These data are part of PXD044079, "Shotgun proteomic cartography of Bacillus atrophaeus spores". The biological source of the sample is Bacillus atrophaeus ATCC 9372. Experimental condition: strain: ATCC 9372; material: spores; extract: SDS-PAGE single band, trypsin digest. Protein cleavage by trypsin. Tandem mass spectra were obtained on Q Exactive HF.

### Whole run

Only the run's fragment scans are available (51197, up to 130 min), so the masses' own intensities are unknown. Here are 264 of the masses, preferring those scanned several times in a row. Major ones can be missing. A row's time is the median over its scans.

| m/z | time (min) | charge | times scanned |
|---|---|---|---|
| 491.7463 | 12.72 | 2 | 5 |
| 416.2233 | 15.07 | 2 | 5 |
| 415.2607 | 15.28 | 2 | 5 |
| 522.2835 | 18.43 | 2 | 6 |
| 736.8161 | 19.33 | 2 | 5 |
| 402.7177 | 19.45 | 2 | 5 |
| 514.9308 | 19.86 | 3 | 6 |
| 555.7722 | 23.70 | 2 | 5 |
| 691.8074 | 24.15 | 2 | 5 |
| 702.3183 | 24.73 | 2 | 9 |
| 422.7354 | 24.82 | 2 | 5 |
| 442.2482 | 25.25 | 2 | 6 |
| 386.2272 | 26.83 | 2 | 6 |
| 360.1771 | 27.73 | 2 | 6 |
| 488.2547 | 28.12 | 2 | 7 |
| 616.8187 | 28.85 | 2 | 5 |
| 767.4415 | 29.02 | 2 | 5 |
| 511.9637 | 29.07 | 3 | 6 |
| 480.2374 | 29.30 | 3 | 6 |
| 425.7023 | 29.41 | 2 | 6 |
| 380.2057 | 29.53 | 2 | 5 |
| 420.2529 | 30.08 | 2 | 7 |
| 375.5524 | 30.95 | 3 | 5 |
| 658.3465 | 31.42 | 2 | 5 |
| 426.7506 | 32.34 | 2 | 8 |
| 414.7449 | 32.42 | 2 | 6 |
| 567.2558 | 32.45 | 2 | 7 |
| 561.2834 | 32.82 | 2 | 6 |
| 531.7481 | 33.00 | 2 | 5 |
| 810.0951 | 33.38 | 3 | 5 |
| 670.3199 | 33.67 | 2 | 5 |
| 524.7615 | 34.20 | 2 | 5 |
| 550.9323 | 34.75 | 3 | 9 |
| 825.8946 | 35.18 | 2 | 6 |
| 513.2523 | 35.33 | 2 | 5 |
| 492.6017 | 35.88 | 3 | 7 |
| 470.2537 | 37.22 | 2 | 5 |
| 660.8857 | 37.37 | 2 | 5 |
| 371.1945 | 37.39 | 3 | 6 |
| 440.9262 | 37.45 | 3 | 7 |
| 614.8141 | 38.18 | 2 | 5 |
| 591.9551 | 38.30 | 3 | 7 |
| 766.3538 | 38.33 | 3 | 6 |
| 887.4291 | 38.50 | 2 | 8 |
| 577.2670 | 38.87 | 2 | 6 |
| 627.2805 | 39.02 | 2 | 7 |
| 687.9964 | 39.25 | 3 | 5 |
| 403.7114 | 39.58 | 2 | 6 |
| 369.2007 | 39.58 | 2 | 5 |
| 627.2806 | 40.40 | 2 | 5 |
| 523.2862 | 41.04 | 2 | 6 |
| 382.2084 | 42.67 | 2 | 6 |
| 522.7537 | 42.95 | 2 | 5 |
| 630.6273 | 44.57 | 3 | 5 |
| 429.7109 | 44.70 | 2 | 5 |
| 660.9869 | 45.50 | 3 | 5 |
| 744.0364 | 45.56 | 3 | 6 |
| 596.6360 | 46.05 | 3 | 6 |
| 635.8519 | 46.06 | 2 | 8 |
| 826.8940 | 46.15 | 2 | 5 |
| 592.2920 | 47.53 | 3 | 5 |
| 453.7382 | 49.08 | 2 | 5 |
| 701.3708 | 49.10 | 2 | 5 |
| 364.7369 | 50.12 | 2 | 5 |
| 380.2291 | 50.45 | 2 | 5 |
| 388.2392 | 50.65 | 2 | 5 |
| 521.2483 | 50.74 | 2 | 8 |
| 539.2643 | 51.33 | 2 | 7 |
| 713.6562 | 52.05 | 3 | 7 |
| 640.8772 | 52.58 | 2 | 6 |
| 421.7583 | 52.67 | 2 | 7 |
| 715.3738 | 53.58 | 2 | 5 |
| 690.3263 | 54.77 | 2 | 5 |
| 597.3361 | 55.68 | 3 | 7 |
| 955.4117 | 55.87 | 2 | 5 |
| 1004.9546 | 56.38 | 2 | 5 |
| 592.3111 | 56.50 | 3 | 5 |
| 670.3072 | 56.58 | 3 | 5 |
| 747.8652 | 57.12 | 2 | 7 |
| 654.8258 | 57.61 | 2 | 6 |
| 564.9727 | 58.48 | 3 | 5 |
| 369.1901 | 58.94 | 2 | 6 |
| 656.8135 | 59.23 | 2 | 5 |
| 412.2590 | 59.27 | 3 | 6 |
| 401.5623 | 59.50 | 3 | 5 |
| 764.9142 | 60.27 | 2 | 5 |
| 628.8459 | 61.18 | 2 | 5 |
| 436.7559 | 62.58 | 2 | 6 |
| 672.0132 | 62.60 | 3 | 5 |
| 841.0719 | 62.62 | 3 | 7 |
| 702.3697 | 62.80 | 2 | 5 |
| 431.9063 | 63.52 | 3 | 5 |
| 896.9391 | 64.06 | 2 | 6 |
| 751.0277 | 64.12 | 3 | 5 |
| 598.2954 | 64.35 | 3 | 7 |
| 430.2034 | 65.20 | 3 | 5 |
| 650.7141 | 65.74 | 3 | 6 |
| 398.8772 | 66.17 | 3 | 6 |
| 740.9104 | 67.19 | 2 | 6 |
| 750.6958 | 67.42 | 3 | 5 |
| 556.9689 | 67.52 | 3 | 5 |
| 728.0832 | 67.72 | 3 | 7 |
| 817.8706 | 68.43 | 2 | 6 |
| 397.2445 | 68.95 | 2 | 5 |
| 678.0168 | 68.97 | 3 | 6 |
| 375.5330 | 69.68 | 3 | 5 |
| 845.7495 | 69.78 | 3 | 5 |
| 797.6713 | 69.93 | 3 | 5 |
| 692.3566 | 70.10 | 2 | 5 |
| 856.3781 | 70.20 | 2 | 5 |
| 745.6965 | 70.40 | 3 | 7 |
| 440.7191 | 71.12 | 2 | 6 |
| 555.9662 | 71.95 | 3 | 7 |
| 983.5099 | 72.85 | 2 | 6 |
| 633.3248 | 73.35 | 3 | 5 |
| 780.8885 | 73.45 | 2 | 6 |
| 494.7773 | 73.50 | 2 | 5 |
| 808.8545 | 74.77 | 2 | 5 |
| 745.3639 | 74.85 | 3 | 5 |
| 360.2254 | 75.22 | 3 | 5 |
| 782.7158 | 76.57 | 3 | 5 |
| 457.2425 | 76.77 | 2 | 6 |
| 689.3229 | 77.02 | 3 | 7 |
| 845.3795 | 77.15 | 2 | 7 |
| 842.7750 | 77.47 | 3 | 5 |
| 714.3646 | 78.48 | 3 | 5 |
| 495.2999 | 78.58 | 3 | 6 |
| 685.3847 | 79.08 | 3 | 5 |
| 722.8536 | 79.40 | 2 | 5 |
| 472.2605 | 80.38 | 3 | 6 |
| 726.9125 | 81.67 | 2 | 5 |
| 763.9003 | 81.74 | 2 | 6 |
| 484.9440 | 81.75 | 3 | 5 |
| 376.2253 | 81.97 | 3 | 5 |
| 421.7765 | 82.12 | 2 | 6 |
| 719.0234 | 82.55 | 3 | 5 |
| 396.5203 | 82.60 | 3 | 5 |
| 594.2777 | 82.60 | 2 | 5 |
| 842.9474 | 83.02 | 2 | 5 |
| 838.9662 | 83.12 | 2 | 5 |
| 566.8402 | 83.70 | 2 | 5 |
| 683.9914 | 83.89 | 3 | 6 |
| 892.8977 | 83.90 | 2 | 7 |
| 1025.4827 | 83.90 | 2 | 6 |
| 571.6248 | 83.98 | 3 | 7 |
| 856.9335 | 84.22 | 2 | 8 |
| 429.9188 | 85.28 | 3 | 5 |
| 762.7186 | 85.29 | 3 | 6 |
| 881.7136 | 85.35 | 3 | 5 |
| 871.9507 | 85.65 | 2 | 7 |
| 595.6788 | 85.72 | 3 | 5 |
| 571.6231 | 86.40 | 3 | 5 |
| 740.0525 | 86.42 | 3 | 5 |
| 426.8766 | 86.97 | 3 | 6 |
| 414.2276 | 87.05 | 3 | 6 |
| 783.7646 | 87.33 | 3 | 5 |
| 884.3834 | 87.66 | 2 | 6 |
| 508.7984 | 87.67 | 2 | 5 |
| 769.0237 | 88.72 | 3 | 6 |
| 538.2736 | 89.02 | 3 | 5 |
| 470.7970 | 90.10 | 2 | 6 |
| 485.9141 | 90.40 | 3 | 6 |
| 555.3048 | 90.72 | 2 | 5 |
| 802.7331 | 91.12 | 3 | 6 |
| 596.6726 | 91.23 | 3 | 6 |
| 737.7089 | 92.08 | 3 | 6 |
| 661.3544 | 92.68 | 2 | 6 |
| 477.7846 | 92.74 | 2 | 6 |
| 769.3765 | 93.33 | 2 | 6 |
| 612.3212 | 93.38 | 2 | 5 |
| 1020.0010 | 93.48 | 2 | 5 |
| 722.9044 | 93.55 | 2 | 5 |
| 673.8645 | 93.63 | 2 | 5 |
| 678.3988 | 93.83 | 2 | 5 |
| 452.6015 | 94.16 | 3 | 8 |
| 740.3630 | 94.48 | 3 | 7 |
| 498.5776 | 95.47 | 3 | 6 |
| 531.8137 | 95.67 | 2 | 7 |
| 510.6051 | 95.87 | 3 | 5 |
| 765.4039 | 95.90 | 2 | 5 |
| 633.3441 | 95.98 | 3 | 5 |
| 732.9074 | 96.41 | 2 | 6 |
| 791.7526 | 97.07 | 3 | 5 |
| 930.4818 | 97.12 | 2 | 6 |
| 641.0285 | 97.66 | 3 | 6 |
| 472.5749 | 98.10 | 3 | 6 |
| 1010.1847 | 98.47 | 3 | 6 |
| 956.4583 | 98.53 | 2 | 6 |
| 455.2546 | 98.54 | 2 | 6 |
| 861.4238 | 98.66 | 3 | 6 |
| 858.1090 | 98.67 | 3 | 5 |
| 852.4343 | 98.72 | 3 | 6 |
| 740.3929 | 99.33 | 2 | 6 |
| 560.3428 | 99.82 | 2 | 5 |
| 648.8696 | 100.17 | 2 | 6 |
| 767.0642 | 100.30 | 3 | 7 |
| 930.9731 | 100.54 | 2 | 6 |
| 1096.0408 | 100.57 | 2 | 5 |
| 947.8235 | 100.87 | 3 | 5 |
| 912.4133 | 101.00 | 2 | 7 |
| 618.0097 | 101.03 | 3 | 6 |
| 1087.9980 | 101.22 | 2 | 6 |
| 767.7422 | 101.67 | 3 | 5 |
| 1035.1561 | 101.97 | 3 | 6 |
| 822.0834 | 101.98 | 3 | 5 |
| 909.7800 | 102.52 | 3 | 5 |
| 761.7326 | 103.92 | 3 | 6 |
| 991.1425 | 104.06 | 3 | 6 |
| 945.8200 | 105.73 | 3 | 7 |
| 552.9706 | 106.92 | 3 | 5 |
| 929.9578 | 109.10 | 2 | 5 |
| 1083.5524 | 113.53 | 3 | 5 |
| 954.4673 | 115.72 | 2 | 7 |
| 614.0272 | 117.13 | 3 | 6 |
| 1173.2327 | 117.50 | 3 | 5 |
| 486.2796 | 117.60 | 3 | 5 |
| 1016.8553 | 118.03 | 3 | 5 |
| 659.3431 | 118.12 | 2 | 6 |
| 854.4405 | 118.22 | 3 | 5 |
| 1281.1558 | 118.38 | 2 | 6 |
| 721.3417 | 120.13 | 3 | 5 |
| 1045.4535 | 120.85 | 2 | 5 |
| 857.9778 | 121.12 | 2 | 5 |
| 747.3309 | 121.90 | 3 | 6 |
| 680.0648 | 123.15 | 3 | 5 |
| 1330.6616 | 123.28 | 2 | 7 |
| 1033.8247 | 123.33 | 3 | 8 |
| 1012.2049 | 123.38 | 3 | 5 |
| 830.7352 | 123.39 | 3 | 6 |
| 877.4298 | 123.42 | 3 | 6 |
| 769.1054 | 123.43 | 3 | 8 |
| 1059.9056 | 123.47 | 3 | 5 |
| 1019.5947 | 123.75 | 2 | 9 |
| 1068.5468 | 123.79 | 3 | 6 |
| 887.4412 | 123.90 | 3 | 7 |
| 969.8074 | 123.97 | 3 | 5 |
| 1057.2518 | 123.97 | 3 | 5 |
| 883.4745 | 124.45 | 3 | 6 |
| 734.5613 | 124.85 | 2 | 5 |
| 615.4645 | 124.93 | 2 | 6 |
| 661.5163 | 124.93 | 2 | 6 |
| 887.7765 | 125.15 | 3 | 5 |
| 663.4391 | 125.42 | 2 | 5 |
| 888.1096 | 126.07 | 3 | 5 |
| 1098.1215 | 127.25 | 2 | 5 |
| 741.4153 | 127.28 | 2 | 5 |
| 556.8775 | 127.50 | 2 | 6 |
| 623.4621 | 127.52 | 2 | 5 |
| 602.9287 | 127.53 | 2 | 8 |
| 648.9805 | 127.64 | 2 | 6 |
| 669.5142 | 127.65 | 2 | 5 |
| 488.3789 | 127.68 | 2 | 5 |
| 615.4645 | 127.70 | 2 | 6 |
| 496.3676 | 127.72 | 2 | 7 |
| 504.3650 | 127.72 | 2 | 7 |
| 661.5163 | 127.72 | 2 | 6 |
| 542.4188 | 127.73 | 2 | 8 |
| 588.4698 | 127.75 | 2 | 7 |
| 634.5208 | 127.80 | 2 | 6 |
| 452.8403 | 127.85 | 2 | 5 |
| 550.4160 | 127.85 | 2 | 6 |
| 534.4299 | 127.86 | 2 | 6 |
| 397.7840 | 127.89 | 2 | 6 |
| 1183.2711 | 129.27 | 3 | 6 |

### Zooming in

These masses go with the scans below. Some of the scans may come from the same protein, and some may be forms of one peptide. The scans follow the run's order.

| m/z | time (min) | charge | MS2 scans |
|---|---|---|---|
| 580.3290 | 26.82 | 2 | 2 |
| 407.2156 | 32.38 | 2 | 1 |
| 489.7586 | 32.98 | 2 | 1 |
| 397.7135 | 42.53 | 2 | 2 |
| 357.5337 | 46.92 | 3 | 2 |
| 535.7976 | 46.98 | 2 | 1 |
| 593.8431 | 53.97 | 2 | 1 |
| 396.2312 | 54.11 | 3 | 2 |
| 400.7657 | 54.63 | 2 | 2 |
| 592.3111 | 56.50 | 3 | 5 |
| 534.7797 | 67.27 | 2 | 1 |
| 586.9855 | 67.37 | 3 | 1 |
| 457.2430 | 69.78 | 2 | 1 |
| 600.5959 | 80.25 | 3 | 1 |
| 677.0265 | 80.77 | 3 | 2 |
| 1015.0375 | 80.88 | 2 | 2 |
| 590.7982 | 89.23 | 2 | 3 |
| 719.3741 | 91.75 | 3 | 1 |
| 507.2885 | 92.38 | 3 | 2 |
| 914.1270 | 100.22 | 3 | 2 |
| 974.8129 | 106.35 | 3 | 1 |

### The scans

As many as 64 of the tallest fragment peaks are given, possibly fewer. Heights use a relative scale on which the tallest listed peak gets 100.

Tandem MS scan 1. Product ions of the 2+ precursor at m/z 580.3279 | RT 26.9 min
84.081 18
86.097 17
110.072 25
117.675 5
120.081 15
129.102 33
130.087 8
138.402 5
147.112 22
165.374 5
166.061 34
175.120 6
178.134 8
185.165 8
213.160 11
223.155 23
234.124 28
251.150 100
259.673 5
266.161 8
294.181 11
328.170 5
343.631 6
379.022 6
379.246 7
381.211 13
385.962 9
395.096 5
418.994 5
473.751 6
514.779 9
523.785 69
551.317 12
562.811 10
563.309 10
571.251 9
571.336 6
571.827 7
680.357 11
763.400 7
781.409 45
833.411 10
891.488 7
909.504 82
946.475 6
Best match: LHKTEGLSFK
Est. probability: 0.99
Peak annotations:
* 251.150 = b(2)
* 909.504 = y(8)
* 523.785 = y(9)++
* 781.409 = y(7)
* 129.102 = y(1)-H2O
* 110.072 = imm H
* 223.155 = a(2)
* 147.112 = y(1)
* 84.081 = imm K-NH3
* 86.097 = imm L/I
* 120.081 = imm F
* 381.211 = y(3)
* 551.317 = y(5)
* 294.181 = y(2)
* 680.357 = y(6)
* 514.779 = y(9)-H2O++
* 266.161 = internal HK
* 130.087 = y(1)-NH3
* 891.488 = y(8)-H2O
* 763.400 = y(7)-H2O
* 379.246 = b(3)

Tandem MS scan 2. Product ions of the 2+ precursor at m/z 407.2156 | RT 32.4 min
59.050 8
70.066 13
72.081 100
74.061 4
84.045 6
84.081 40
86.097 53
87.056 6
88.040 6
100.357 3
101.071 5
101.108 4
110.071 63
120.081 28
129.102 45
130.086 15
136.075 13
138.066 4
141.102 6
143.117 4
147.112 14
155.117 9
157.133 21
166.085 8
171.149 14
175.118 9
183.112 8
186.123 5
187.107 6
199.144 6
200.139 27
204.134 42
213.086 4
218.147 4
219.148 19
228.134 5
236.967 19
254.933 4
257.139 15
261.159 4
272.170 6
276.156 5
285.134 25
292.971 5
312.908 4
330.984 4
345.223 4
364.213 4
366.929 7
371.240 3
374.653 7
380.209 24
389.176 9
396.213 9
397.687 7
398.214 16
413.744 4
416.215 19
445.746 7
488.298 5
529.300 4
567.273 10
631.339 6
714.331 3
Best match: HFLPDGK
Est. probability: 0.98
Peak annotations:
* 110.071 = imm H
* 86.097 = imm L/I
* 129.102 = y(1)-H2O
* 204.134 = y(2)
* 84.081 = imm K-NH3
* 120.081 = imm F
* 285.134 = b(2)
* 380.209 = b(3)-H2O
* 416.215 = y(4)
* 398.214 = b(3)
* 257.139 = a(2)
* 130.086 = y(1)-NH3
* 147.112 = y(1)
* 70.066 = imm P
* 187.107 = y(2)-NH3
* 88.040 = imm D
* 186.123 = y(2)-H2O
* 101.108 = imm K
* 529.300 = y(5)

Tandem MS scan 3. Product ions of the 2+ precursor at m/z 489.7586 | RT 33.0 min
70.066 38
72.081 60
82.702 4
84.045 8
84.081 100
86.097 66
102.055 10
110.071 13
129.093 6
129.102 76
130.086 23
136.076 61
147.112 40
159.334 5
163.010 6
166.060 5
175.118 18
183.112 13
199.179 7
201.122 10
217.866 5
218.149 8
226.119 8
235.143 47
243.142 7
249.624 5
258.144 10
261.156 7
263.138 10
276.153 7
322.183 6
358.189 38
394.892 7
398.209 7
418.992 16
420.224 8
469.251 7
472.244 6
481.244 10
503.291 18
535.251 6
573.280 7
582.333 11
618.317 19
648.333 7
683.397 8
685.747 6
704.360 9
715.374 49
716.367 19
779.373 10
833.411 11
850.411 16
Best match: KAMIDMAAK
Est. probability: 0.99
Peak annotations:
* 84.081 = imm K-NH3
* 129.102 = y(1)-H2O
* 86.097 = imm L/I
* 147.112 = y(1)
* 130.086 = y(1)-NH3
* 850.411 = y(8)
* 183.112 = b(2)-NH3
* 481.244 = precursor-NH3++
* 779.373 = y(7)
* 201.122 = y(2)-NH3
* 420.224 = y(4)
* 218.149 = y(2)
* 648.333 = y(6)
* 535.251 = y(5)

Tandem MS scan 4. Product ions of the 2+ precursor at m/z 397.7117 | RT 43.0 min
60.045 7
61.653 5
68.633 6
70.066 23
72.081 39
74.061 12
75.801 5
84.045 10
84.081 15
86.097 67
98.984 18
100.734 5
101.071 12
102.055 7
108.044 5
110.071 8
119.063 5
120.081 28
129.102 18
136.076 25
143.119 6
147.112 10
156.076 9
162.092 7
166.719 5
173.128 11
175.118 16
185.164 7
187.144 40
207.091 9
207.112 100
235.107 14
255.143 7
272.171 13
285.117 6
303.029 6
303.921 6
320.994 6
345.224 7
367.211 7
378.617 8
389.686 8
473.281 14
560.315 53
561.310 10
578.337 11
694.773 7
Best match: SFSGALGR
Est. probability: 0.99
Peak annotations:
* 207.112 = a(2)
* 86.097 = imm L/I
* 560.315 = y(6)
* 120.081 = imm F
* 175.118 = y(1)
* 235.107 = b(2)
* 473.281 = y(5)
* 345.224 = y(3)
* 60.045 = a(1)

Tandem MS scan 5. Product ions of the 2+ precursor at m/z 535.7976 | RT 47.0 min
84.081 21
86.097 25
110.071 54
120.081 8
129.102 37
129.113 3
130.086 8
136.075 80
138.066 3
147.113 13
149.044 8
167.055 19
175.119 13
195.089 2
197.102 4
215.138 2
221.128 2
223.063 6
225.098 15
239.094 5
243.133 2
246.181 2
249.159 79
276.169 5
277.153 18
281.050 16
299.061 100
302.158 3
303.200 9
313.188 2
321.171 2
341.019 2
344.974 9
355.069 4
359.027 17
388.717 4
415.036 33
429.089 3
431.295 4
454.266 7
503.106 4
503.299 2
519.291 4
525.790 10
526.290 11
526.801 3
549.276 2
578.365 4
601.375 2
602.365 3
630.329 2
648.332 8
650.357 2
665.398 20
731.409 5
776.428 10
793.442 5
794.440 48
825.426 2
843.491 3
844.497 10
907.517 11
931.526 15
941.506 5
Best match: YLESFKGVK
Est. probability: 0.99
Peak annotations:
* 136.075 = imm Y
* 249.159 = a(2)
* 794.440 = y(7)
* 129.102 = y(1)-H2O
* 86.097 = imm L/I
* 84.081 = imm K-NH3
* 665.398 = y(6)
* 277.153 = b(2)
* 147.113 = y(1)
* 907.517 = y(8)
* 776.428 = y(7)-H2O
* 303.200 = y(3)
* 120.081 = imm F
* 130.086 = y(1)-NH3
* 454.266 = y(8)++
* 276.169 = internal FK
* 431.295 = y(4)
* 388.717 = y(7)-H2O++
* 578.365 = y(5)
* 246.181 = y(2)
* 243.133 = internal LE
* 215.138 = internal LE-CO

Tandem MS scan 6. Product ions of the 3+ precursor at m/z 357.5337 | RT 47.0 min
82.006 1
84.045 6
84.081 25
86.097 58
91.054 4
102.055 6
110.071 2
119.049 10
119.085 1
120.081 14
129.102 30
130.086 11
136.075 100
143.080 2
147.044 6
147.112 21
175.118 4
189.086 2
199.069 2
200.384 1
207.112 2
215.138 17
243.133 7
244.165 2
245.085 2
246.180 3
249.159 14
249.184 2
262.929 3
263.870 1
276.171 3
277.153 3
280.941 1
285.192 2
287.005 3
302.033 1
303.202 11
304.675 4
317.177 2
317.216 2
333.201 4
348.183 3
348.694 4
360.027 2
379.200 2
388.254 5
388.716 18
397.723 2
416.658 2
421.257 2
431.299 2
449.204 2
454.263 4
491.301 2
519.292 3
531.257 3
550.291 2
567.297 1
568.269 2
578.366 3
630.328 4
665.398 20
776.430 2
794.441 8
The same neutral mass as scan 5, at another charge and at about the same time. The peaks in common include that scan's y(1), y(2), y(3), y(4), y(5), y(6), y(7) and y(8)++.
Best match: YLESFKGVK
Est. probability: 0.99
Peak annotations:
* 136.075 = imm Y
* 86.097 = imm L/I
* 129.102 = y(1)-H2O
* 84.081 = imm K-NH3
* 147.112 = y(1)
* 665.398 = y(6)
* 388.716 = y(7)-H2O++
* 215.138 = internal LE-CO
* 120.081 = imm F
* 249.159 = a(2)
* 130.086 = y(1)-NH3
* 303.202 = y(3)
* 794.441 = y(7)
* 243.133 = internal LE
* 84.045 = imm E-H2O
* 102.055 = imm E
* 454.263 = y(8)++
* 333.201 = y(6)++
* 578.366 = y(5)
* 246.180 = y(2)
* 277.153 = b(2)
* 276.171 = internal FK
* 431.299 = y(4)
* 776.430 = y(7)-H2O
* 397.723 = y(7)++
* 285.192 = y(3)-H2O

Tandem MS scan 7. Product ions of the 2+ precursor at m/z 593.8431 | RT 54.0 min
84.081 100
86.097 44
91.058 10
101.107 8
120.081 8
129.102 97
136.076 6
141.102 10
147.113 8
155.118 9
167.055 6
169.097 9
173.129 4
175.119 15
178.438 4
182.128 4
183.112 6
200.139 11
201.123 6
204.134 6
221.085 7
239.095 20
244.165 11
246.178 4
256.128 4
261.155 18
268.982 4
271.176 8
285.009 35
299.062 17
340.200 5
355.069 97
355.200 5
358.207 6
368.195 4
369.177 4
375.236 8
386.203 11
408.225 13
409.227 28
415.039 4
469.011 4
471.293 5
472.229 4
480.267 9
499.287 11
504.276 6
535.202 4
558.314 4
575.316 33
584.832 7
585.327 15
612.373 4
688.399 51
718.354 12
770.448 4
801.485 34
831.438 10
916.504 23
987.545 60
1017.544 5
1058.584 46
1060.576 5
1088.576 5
Best match: KAADIIAETVR
Est. probability: 0.99
Peak annotations:
* 84.081 = imm K-NH3
* 987.545 = y(9)
* 688.399 = y(6)
* 1058.584 = y(10)
* 86.097 = imm L/I
* 801.485 = y(7)
* 575.316 = y(5)
* 916.504 = y(8)
* 175.119 = y(1)
* 585.327 = precursor-NH3++
* 386.203 = b(4)
* 200.139 = b(2)
* 499.287 = b(5)
* 101.107 = a(1)
* 375.236 = y(3)
* 271.176 = b(3)
* 584.832 = precursor-H2O++
* 358.207 = y(3)-NH3
* 201.123 = internal TV
* 504.276 = y(4)
* 183.112 = b(2)-NH3
* 471.293 = a(5)
* 182.128 = b(2)-H2O
* 173.129 = internal TV-CO
* 612.373 = b(6)
* 369.177 = b(4)-NH3
* 368.195 = b(4)-H2O

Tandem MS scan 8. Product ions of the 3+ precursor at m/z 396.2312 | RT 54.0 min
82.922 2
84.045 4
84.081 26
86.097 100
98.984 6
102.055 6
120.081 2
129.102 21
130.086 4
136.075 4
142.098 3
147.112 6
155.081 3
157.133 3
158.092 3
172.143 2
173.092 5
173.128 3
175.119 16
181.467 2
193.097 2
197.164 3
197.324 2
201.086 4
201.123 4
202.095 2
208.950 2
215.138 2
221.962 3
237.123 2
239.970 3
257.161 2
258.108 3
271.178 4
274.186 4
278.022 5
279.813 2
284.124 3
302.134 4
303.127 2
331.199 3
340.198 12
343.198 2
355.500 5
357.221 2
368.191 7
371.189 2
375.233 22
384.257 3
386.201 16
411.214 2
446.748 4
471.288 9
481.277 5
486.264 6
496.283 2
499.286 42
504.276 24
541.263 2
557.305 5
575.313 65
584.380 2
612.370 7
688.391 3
Same neutral mass as scan 7, in a different charge state and at about the same time. Shared peaks include scan 7's b(4), b(5), b(6), y(1), y(3), y(4), y(5) and y(6).
Best match: KAADIIAETVR
Est. probability: 0.99
Peak annotations:
* 86.097 = imm L/I
* 575.313 = y(5)
* 499.286 = b(5)
* 84.081 = imm K-NH3
* 504.276 = y(4)
* 375.233 = y(3)
* 175.119 = y(1)
* 386.201 = b(4)
* 471.288 = a(5)
* 368.191 = b(4)-H2O
* 612.370 = b(6)
* 102.055 = imm E
* 486.264 = y(4)-H2O
* 173.092 = internal AE-CO
* 481.277 = b(5)-H2O
* 557.305 = y(5)-H2O
* 271.178 = b(3)
* 84.045 = imm E-H2O
* 201.123 = internal TV
* 302.134 = internal AET
* 201.086 = internal AE
* 274.186 = y(2)
* 258.108 = internal AAD
* 173.128 = internal TV-CO
* 688.391 = y(6)
* 158.092 = y(1)-NH3
* 284.124 = internal AET-H2O
* 357.221 = y(3)-H2O
* 257.161 = y(2)-NH3
* 371.189 = internal AADI
* 172.143 = a(2)

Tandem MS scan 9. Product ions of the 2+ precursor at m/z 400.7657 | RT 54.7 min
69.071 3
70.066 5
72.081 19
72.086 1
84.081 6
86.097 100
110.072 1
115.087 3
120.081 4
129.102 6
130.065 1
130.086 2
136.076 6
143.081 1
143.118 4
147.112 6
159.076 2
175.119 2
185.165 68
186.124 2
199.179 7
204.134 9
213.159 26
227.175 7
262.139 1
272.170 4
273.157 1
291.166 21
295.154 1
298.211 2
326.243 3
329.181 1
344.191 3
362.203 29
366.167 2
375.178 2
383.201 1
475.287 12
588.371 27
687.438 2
Best match: IVLIASGK
Est. probability: 0.99
Peak annotations:
* 86.097 = imm L/I
* 185.165 = a(2)
* 362.203 = y(4)
* 588.371 = y(6)
* 213.159 = b(2)
* 291.166 = y(3)
* 72.081 = imm V
* 475.287 = y(5)
* 204.134 = y(2)
* 199.179 = internal LI-CO
* 227.175 = internal LI
* 147.112 = y(1)
* 84.081 = imm K-NH3
* 129.102 = y(1)-H2O
* 344.191 = y(4)-H2O
* 326.243 = b(3)
* 687.438 = y(7)
* 298.211 = internal LIA
* 186.124 = y(2)-H2O
* 159.076 = internal AS
* 130.086 = y(1)-NH3
* 273.157 = y(3)-H2O
* 329.181 = internal IASG

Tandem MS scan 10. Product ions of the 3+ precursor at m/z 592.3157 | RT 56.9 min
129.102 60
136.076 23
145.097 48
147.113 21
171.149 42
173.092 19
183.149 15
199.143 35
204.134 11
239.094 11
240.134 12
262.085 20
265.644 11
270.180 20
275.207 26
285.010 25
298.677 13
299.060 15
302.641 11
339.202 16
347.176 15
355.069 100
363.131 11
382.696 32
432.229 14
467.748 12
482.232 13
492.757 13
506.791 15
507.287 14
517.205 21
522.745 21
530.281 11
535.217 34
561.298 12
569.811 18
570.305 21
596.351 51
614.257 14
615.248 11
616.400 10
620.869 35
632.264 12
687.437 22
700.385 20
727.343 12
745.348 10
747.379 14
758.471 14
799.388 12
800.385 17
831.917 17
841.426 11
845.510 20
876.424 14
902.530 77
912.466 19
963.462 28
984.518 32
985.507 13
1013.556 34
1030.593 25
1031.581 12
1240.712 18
Best match: TAM(ox)NTPIQGSAADIIKK
Est. probability: 0.99
Peak annotations:
* 902.530 = y(9)
* 129.102 = y(1)-H2O
* 145.097 = a(2)
* 620.869 = y(12)++
* 535.217 = b(5)
* 1013.556 = y(10)-NH3
* 275.207 = y(2)
* 1030.593 = y(10)
* 687.437 = y(6)
* 517.205 = b(5)-H2O
* 147.113 = y(1)
* 845.510 = y(8)
* 173.092 = b(2)
* 1240.712 = y(12)
* 339.202 = internal PIQ
* 506.791 = y(10)-H2O++
* 614.257 = b(6)-H2O
* 507.287 = y(10)-NH3++
* 758.471 = y(7)
* 727.343 = b(7)-H2O
* 632.264 = b(6)
* 363.131 = internal M(ox)NT
* 615.248 = b(6)-NH3
* 616.400 = y(5)
* 745.348 = b(7)

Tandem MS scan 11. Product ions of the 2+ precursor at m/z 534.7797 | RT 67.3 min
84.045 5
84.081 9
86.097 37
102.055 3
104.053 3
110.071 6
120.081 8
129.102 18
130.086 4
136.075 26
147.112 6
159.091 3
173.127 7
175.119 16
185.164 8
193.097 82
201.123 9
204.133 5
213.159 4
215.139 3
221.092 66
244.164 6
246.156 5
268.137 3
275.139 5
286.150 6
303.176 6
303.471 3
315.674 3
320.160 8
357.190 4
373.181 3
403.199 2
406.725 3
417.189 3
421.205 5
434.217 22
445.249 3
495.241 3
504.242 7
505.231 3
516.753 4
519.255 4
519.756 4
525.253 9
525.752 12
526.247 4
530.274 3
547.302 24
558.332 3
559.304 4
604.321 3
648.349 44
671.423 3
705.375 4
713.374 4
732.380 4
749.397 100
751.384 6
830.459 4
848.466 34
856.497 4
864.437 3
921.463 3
Best match: GYVTTLMQR
Est. probability: 0.99
Peak annotations:
* 749.397 = y(6)
* 193.097 = a(2)
* 221.092 = b(2)
* 648.349 = y(5)
* 86.097 = imm L/I
* 848.466 = y(7)
* 136.075 = imm Y
* 547.302 = y(4)
* 434.217 = y(3)
* 175.119 = y(1)
* 201.123 = internal VT
* 320.160 = b(3)
* 173.127 = internal VT-CO
* 504.242 = b(5)-H2O
* 286.150 = y(2)-NH3
* 303.176 = y(2)
* 421.205 = b(4)
* 84.045 = imm Q-NH3
* 830.459 = y(7)-H2O
* 315.674 = y(5)-H2O++
* 104.053 = imm M
* 530.274 = y(4)-NH3
* 417.189 = y(3)-NH3
* 215.139 = internal TL
* 403.199 = b(4)-H2O

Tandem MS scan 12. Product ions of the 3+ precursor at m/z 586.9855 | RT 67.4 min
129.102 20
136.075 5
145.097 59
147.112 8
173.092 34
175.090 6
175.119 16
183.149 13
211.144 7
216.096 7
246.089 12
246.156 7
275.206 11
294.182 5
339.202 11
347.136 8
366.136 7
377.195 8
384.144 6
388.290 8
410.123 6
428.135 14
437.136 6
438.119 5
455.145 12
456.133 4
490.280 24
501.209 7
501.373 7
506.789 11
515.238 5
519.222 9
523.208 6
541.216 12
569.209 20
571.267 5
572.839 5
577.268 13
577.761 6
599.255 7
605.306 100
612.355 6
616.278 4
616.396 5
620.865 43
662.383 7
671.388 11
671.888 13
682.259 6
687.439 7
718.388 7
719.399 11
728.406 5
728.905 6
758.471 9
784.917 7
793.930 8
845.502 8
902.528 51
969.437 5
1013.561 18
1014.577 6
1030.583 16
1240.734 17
Relative to scan 10, the neutral mass is about 15.99 Da lighter. The peaks in common include scan 10's y(5), y(6), y(7), y(8), y(9), y(10), y(12) and y(12)++. Shifted by that mass: that scan's b(5) to 519.222, b(6) to 616.278.
Best match: TAMNTPIQGSAADIIKK
Est. probability: 0.99
Peak annotations:
* 145.097 = a(2)
* 902.528 = y(9)
* 620.865 = y(12)++
* 173.092 = b(2)
* 129.102 = y(1)-H2O
* 1013.561 = y(10)-NH3
* 1240.734 = y(12)
* 1030.583 = y(10)
* 183.149 = internal PI-CO
* 671.888 = y(13)++ iso1
* 246.089 = internal MN
* 275.206 = y(2)
* 719.399 = y(14)-H2O++
* 506.789 = y(10)-H2O++
* 339.202 = internal PIQ
* 671.388 = y(13)++
* 758.471 = y(7)
* 519.222 = b(5)
* 388.290 = y(3)
* 147.112 = y(1)
* 845.502 = y(8)
* 793.930 = y(15)++
* 347.136 = internal MNT
* 501.209 = b(5)-H2O
* 216.096 = internal NT
* 211.144 = internal PI
* 501.373 = y(4)
* 687.439 = y(6)
* 662.383 = y(13)-H2O++
* 599.255 = b(6)-NH3
* 784.917 = y(15)-H2O++
* 728.905 = y(14)++ iso1
* 612.355 = y(12)-NH3++
* 616.396 = y(5)
* 728.406 = y(14)++
* 616.278 = b(6)

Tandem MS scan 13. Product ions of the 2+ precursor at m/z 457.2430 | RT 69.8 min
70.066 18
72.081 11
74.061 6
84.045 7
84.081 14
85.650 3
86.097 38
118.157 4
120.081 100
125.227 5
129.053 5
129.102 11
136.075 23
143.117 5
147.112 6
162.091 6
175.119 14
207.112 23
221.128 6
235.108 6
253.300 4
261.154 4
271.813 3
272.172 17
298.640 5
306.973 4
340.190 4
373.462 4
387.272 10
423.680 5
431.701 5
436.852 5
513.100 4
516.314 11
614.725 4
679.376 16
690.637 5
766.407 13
Best match: FSYEIVR
Est. probability: 0.99
Peak annotations:
* 120.081 = imm F
* 86.097 = imm L/I
* 136.075 = imm Y
* 207.112 = a(2)
* 679.376 = y(5)
* 175.119 = y(1)
* 766.407 = y(6)
* 516.314 = y(4)
* 72.081 = imm V
* 387.272 = y(3)
* 84.045 = imm E-H2O
* 235.108 = b(2)
* 340.190 = y(5)++

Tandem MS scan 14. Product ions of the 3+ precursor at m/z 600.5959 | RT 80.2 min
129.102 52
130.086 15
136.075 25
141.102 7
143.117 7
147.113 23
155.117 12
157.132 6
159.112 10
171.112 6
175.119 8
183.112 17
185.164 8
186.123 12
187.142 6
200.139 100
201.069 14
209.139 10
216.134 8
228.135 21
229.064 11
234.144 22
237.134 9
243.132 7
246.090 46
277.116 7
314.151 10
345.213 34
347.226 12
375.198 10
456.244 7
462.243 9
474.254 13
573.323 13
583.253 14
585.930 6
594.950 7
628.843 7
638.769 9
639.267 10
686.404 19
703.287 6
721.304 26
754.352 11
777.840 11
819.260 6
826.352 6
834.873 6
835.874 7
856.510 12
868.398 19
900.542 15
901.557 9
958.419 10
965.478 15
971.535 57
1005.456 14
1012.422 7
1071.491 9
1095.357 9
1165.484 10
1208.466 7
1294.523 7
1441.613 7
Best match: MNIFEC(cam)HNYEDLSK
Est. probability: 0.99
Peak annotations:
* 129.102 = y(1)-H2O
* 246.090 = b(2)
* 721.304 = y(11)++
* 136.075 = imm Y
* 147.113 = y(1)
* 234.144 = y(2)
* 868.398 = y(7)
* 130.086 = y(1)-NH3
* 583.253 = y(9)++
* 1005.456 = y(8)
* 347.226 = y(3)
* 777.840 = y(12)++
* 229.064 = b(2)-NH3
* 754.352 = y(6)
* 639.267 = y(10)-NH3++
* 1165.484 = y(9)
* 375.198 = internal NIF
* 638.769 = y(10)-H2O++
* 216.134 = y(2)-H2O
* 1441.613 = y(11)
* 1294.523 = y(10)
* 834.873 = y(13)++
* 826.352 = y(13)-NH3++

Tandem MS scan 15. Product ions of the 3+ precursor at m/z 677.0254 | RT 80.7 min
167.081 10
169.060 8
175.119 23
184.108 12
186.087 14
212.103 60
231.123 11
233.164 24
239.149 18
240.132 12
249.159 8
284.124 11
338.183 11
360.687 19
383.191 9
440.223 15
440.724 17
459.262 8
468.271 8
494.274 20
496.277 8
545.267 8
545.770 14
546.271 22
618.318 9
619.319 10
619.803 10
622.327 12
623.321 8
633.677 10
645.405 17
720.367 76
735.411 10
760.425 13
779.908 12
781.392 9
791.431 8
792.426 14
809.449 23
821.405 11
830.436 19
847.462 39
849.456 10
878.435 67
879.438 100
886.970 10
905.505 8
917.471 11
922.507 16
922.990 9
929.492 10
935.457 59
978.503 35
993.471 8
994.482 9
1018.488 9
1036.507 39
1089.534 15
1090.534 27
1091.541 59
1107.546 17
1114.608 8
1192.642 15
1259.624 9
Best match: QKPDAVLGLATGGTPEGVYR
Est. probability: 0.99
Peak annotations:
* 720.367 = y(6)
* 878.435 = y(8)
* 935.457 = y(9)
* 1036.507 = y(10)
* 809.449 = b(8)
* 175.119 = y(1)
* 494.274 = y(4)
* 360.687 = y(6)++
* 239.149 = b(2)-H2O
* 1107.546 = y(11)
* 1089.534 = y(11)-H2O
* 792.426 = b(8)-NH3
* 545.770 = y(11)-NH3++
* 622.327 = b(6)-NH3
* 240.132 = b(2)-NH3
* 284.124 = internal PDA
* 338.183 = y(2)
* 821.405 = y(7)
* 735.411 = b(7)-NH3
* 886.970 = y(18)++
* 1018.488 = y(10)-H2O
* 1259.624 = y(13)-H2O
* 383.191 = internal PDAV
* 791.431 = b(8)-H2O
* 545.267 = y(11)-H2O++
* 623.321 = y(5)
* 905.505 = b(9)-NH3
* 496.277 = internal PDAVL

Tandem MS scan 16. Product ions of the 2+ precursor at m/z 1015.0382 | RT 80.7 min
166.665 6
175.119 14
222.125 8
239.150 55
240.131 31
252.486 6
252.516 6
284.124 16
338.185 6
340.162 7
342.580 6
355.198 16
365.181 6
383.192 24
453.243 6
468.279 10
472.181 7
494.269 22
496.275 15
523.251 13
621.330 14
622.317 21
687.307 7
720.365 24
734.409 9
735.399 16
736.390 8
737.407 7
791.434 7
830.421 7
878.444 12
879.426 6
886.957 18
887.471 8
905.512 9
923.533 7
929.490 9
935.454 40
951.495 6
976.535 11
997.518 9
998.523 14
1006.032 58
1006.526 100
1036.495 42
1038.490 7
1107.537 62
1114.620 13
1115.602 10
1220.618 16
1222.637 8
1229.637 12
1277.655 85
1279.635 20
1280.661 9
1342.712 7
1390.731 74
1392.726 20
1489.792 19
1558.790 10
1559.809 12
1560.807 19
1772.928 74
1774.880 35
The same neutral mass as scan 15, in a different charge state and at about the same time. The peaks in common include that scan's y(2), y(4), y(6), y(8), y(9), y(10), y(11) and y(18)++.
Best match: QKPDAVLGLATGGTPEGVYR
Est. probability: 0.99
Peak annotations:
* 1006.526 = precursor-NH3++
* 1277.655 = y(13)
* 1390.731 = y(14)
* 1772.928 = y(18)
* 1107.537 = y(11)
* 1006.032 = precursor-H2O++
* 239.150 = b(2)-H2O
* 1036.495 = y(10)
* 935.454 = y(9)
* 240.131 = b(2)-NH3
* 383.192 = internal PDAV
* 720.365 = y(6)
* 494.269 = y(4)
* 622.317 = b(6)-NH3
* 1489.792 = y(15)
* 886.957 = y(18)++
* 735.399 = b(7)-NH3
* 1220.618 = y(12)
* 284.124 = internal PDA
* 496.275 = internal PDAVL
* 621.330 = b(6)-H2O
* 175.119 = y(1)
* 523.251 = b(5)-NH3
* 878.444 = y(8)
* 976.535 = b(10)-NH3
* 734.409 = b(7)-H2O
* 905.512 = b(9)-NH3
* 736.390 = y(15)-H2O++
* 791.434 = b(8)-H2O
* 338.185 = y(2)

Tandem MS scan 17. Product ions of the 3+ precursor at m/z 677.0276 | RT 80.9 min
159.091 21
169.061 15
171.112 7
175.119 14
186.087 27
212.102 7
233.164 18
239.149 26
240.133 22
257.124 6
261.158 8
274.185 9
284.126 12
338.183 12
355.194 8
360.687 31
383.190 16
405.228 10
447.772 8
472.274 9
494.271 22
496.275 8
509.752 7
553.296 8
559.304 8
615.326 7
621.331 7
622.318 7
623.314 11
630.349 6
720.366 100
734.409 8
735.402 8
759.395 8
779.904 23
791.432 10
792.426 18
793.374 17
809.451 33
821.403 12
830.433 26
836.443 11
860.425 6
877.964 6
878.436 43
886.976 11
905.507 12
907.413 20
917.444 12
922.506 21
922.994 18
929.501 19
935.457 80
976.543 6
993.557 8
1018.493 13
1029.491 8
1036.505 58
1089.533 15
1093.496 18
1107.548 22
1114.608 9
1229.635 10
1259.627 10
Same neutral mass as scan 16, at another charge and at about the same time. Shared peaks include scan 16's y(1), y(2), y(4), y(6), y(8), y(9), y(10) and y(11).
Best match: QKPDAVLGLATGGTPEGVYR
Est. probability: 0.99
Peak annotations:
* 720.366 = y(6)
* 935.457 = y(9)
* 1036.505 = y(10)
* 878.436 = y(8)
* 809.451 = b(8)
* 360.687 = y(6)++
* 239.149 = b(2)-H2O
* 240.133 = b(2)-NH3
* 494.271 = y(4)
* 1107.548 = y(11)
* 792.426 = b(8)-NH3
* 383.190 = internal PDAV
* 1089.533 = y(11)-H2O
* 175.119 = y(1)
* 1018.493 = y(10)-H2O
* 905.507 = b(9)-NH3
* 338.183 = y(2)
* 917.444 = y(9)-H2O
* 623.314 = y(5)
* 405.228 = b(8)++
* 1259.627 = y(13)-H2O
* 791.432 = b(8)-H2O
* 553.296 = internal PDAVLG
* 759.395 = b(16)-H2O++
* 735.402 = b(7)-NH3
* 496.275 = internal PDAVL
* 509.752 = y(10)-H2O++
* 622.318 = b(6)-NH3
* 171.112 = internal AV
* 621.331 = b(6)-H2O
* 976.543 = b(10)-NH3
* 877.964 = y(18)-H2O++
* 860.425 = y(8)-H2O
Likely also present: LFWNSM(ox)SPVEK [z=2] - b(2) 261.158, y(4) 472.274, y(5) 559.304, y(7) 793.374, y(8) 907.413, y(9) 1093.496

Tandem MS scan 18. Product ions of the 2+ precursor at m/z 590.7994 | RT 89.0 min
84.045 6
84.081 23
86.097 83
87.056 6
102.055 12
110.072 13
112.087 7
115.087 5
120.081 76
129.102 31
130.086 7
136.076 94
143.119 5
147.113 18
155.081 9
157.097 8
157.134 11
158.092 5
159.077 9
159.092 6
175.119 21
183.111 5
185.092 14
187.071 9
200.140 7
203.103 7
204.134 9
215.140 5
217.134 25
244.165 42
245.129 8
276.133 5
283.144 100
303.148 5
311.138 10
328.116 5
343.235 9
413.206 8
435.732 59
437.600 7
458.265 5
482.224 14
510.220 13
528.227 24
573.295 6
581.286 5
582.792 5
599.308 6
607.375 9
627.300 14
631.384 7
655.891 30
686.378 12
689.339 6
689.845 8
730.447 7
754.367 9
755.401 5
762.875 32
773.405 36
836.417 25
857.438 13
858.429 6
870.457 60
Best match: YFPSIDDVPK
Est. probability: 0.99
Peak annotations:
* 283.144 = a(2)
* 136.076 = imm Y
* 86.097 = imm L/I
* 120.081 = imm F
* 870.457 = y(8)
* 435.732 = y(8)++
* 244.165 = y(2)
* 773.405 = y(7)
* 129.102 = y(1)-H2O
* 217.134 = internal FP-CO
* 528.227 = internal PSIDD
* 84.081 = imm K-NH3
* 147.113 = y(1)
* 627.300 = internal PSIDDV
* 185.092 = internal PS
* 686.378 = y(6)
* 311.138 = b(2)
* 343.235 = y(3)
* 245.129 = internal FP
* 413.206 = internal PSID
* 157.097 = internal PS-CO
* 130.086 = y(1)-NH3
* 573.295 = y(5)
* 458.265 = y(4)
* 755.401 = y(7)-H2O

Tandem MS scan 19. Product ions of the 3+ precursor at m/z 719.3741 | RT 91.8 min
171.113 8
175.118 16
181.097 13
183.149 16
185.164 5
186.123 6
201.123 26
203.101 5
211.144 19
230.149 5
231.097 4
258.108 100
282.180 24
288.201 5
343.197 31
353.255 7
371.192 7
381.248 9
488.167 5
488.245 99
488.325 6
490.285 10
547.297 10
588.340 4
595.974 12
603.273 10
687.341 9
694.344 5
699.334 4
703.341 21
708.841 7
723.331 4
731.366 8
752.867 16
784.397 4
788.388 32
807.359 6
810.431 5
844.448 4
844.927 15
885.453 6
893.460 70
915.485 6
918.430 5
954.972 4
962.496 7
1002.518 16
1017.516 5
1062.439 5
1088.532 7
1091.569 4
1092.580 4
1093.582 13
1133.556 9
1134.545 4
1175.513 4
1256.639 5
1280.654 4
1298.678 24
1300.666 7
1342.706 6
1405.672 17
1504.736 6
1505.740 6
Best match: AADIPLAVGSQMSALKDPSER
Est. probability: 0.99
Peak annotations:
* 258.108 = b(3)
* 488.245 = y(4)
* 893.460 = y(17)++
* 788.388 = y(15)++
* 343.197 = a(4)
* 282.180 = internal PLA
* 703.341 = y(13)++
* 211.144 = internal IP
* 1405.672 = y(13)
* 752.867 = y(14)++
* 183.149 = internal IP-CO
* 175.118 = y(1)
* 1002.518 = y(9)
* 844.927 = y(16)++
* 603.273 = y(5)
* 381.248 = internal PLAV
* 1133.556 = y(10)
* 171.113 = internal AV
* 731.366 = y(6)
* 371.192 = b(4)
* 915.485 = y(8)
* 1505.740 = y(14) iso1
* 1504.736 = y(14)
* 844.448 = y(7)

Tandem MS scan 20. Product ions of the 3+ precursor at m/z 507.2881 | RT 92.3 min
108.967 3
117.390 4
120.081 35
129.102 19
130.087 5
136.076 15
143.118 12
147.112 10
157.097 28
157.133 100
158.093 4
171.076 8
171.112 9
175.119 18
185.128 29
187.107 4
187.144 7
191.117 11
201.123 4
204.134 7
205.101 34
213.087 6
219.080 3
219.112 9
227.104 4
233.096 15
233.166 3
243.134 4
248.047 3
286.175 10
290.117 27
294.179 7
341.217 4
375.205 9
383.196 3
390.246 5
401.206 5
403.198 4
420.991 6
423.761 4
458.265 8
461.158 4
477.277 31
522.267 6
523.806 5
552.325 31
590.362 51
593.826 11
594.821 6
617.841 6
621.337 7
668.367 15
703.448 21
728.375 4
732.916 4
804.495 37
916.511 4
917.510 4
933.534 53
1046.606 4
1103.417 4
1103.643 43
Best match: AITMGIETILSSKR
Est. probability: 0.99
Peak annotations:
* 157.133 = a(2)
* 933.534 = y(8)
* 590.362 = y(5)
* 1103.643 = y(10)
* 804.495 = y(7)
* 205.101 = internal TM-CO
* 477.277 = y(4)
* 552.325 = y(10)++
* 185.128 = b(2)
* 290.117 = internal TMG
* 703.448 = y(6)
* 175.119 = y(1)
* 233.096 = internal TM
* 668.367 = y(12)++
* 143.118 = internal GI-CO
* 286.175 = b(3)
* 171.112 = internal GI
* 458.265 = y(8)-H2O++
* 617.841 = y(11)++
* 390.246 = y(3)
* 523.806 = y(9)++
* 401.206 = internal GIET
* 243.134 = internal IE
* 403.198 = internal ITMG
* 158.093 = y(1)-NH3
* 917.510 = y(8)-NH3 iso1
* 1046.606 = y(9)
* 916.511 = y(8)-NH3
* 201.123 = internal LS

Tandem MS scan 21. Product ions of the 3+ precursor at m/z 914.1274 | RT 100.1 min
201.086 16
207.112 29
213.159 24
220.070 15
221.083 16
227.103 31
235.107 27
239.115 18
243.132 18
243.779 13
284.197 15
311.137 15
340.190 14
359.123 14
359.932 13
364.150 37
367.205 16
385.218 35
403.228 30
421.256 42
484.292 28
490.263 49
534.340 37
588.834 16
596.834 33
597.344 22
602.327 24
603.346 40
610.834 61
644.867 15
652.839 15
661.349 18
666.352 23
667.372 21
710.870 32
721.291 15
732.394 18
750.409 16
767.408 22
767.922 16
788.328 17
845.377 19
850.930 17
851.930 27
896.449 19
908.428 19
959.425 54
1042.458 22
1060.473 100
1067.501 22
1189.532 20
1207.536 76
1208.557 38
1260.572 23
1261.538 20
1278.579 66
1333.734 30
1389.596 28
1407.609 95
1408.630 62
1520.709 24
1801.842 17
Best match: VLAHISKDENLIEAFTNDMDVHTK
Est. probability: 0.99
Peak annotations:
* 1060.473 = y(9)
* 1407.609 = y(12)
* 1207.536 = y(10)
* 1278.579 = y(11)
* 610.834 = b(11)++
* 959.425 = y(8)
* 421.256 = b(4)
* 534.340 = b(5)
* 385.218 = y(3)
* 1333.734 = b(12)
* 484.292 = y(4)
* 1389.596 = y(12)-H2O
* 1520.709 = y(13)
* 602.327 = b(11)-NH3++
* 213.159 = b(2)
* 1260.572 = y(11)-H2O
* 767.408 = b(14)++
* 1042.458 = y(9)-H2O
* 667.372 = b(12)++
* 1189.532 = y(10)-H2O
* 1261.538 = y(11)-NH3
* 845.377 = y(7)
* 239.115 = internal HT
* 243.132 = internal IE
* 367.205 = y(3)-H2O
* 201.086 = internal EA
* 284.197 = b(3)

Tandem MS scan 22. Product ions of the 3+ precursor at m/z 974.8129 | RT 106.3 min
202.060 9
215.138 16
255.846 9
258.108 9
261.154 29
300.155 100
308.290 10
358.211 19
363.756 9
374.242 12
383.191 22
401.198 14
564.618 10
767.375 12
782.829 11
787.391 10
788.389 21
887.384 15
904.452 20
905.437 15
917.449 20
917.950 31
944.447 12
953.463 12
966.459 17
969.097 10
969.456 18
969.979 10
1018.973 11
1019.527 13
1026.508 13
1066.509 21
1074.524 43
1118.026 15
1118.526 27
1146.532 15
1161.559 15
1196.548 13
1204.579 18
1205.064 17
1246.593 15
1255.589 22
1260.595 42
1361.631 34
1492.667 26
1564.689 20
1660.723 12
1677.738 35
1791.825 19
Best match: IGELTSSSPIFINAMTGGGGQHTYEINK
Est. probability: 0.99
Peak annotations:
* 300.155 = b(3)
* 1074.524 = y(20)++
* 1260.595 = y(12)
* 1677.738 = y(16)
* 1361.631 = y(13)
* 261.154 = y(2)
* 1118.526 = y(21)++ iso1
* 1492.667 = y(14)
* 1255.589 = y(24)++
* 904.452 = y(7)
* 358.211 = internal PIF
* 969.456 = y(18)++
* 1205.064 = y(23)++
* 215.138 = internal LT
* 1118.026 = y(21)++
* 1161.559 = y(22)++
* 1146.532 = y(10)
* 1246.593 = y(24)-H2O++
* 401.198 = internal GELT
* 1196.548 = y(23)-NH3++
* 1660.723 = y(16)-NH3
* 767.375 = y(6)
* 374.242 = y(3)

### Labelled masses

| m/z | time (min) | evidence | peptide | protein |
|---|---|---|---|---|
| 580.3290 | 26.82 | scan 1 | LHKTEGLSFK | nagB |
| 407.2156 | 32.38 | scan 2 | HFLPDGK | nagB |
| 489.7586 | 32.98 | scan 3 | KAMIDMAAK | polA |
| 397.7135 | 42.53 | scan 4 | SFSGALGR | fni |
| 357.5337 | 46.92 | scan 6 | YLESFKGVK | polA |
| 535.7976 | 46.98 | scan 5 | YLESFKGVK | polA |
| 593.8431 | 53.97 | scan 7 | KAADIIAETVR | nagB |
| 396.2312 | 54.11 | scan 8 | KAADIIAETVR | nagB |
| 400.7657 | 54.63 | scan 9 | IVLIASGK | nagB |
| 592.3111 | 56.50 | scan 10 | TAM(ox)NTPIQGSAADIIKK | polA |
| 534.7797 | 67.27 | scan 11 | GYVTTLMQR | polA |
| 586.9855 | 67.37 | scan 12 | TAMNTPIQGSAADIIKK | polA |
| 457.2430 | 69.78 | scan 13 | FSYEIVR | fni |
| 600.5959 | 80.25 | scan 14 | MNIFEC(cam)HNYEDLSK | nagB |
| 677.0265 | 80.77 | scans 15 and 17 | QKPDAVLGLATGGTPEGVYR | nagB |
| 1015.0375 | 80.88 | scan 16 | QKPDAVLGLATGGTPEGVYR | nagB |
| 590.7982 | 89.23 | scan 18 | YFPSIDDVPK | nagB |
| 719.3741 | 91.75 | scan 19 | AADIPLAVGSQMSALKDPSER | fni |
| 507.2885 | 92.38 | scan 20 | AITMGIETILSSKR | nagB |
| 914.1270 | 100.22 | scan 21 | VLAHISKDENLIEAFTNDMDVHTK | polA |
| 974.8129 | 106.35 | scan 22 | IGELTSSSPIFINAMTGGGGQHTYEINK | fni |

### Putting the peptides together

- Scans 1, 2, 7, 8, 9, 14, 15, 16, 17, 18 and 20: 8 peptides of Glucosamine-6-phosphate deaminase (nagB, A0ABM5M1L5). These scans cover residues 1-45, 50-59, 99-105, 168-177 and 179-200 of its 242 residues.
- Scans 3, 5, 6, 10, 11, 12 and 21: 5 peptides of DNA polymerase I (polA, A0ABN3ZCW4). These scans cover residues 665-688, 743-751, 765-773 and 794-818 of its 880 residues.
- Scans 4, 13, 19 and 22: 4 peptides of Isopentenyl-diphosphate delta-isomerase (fni, A0ABN3ZF24). These scans cover residues 49-76, 84-111 and 162-169 of its 349 residues.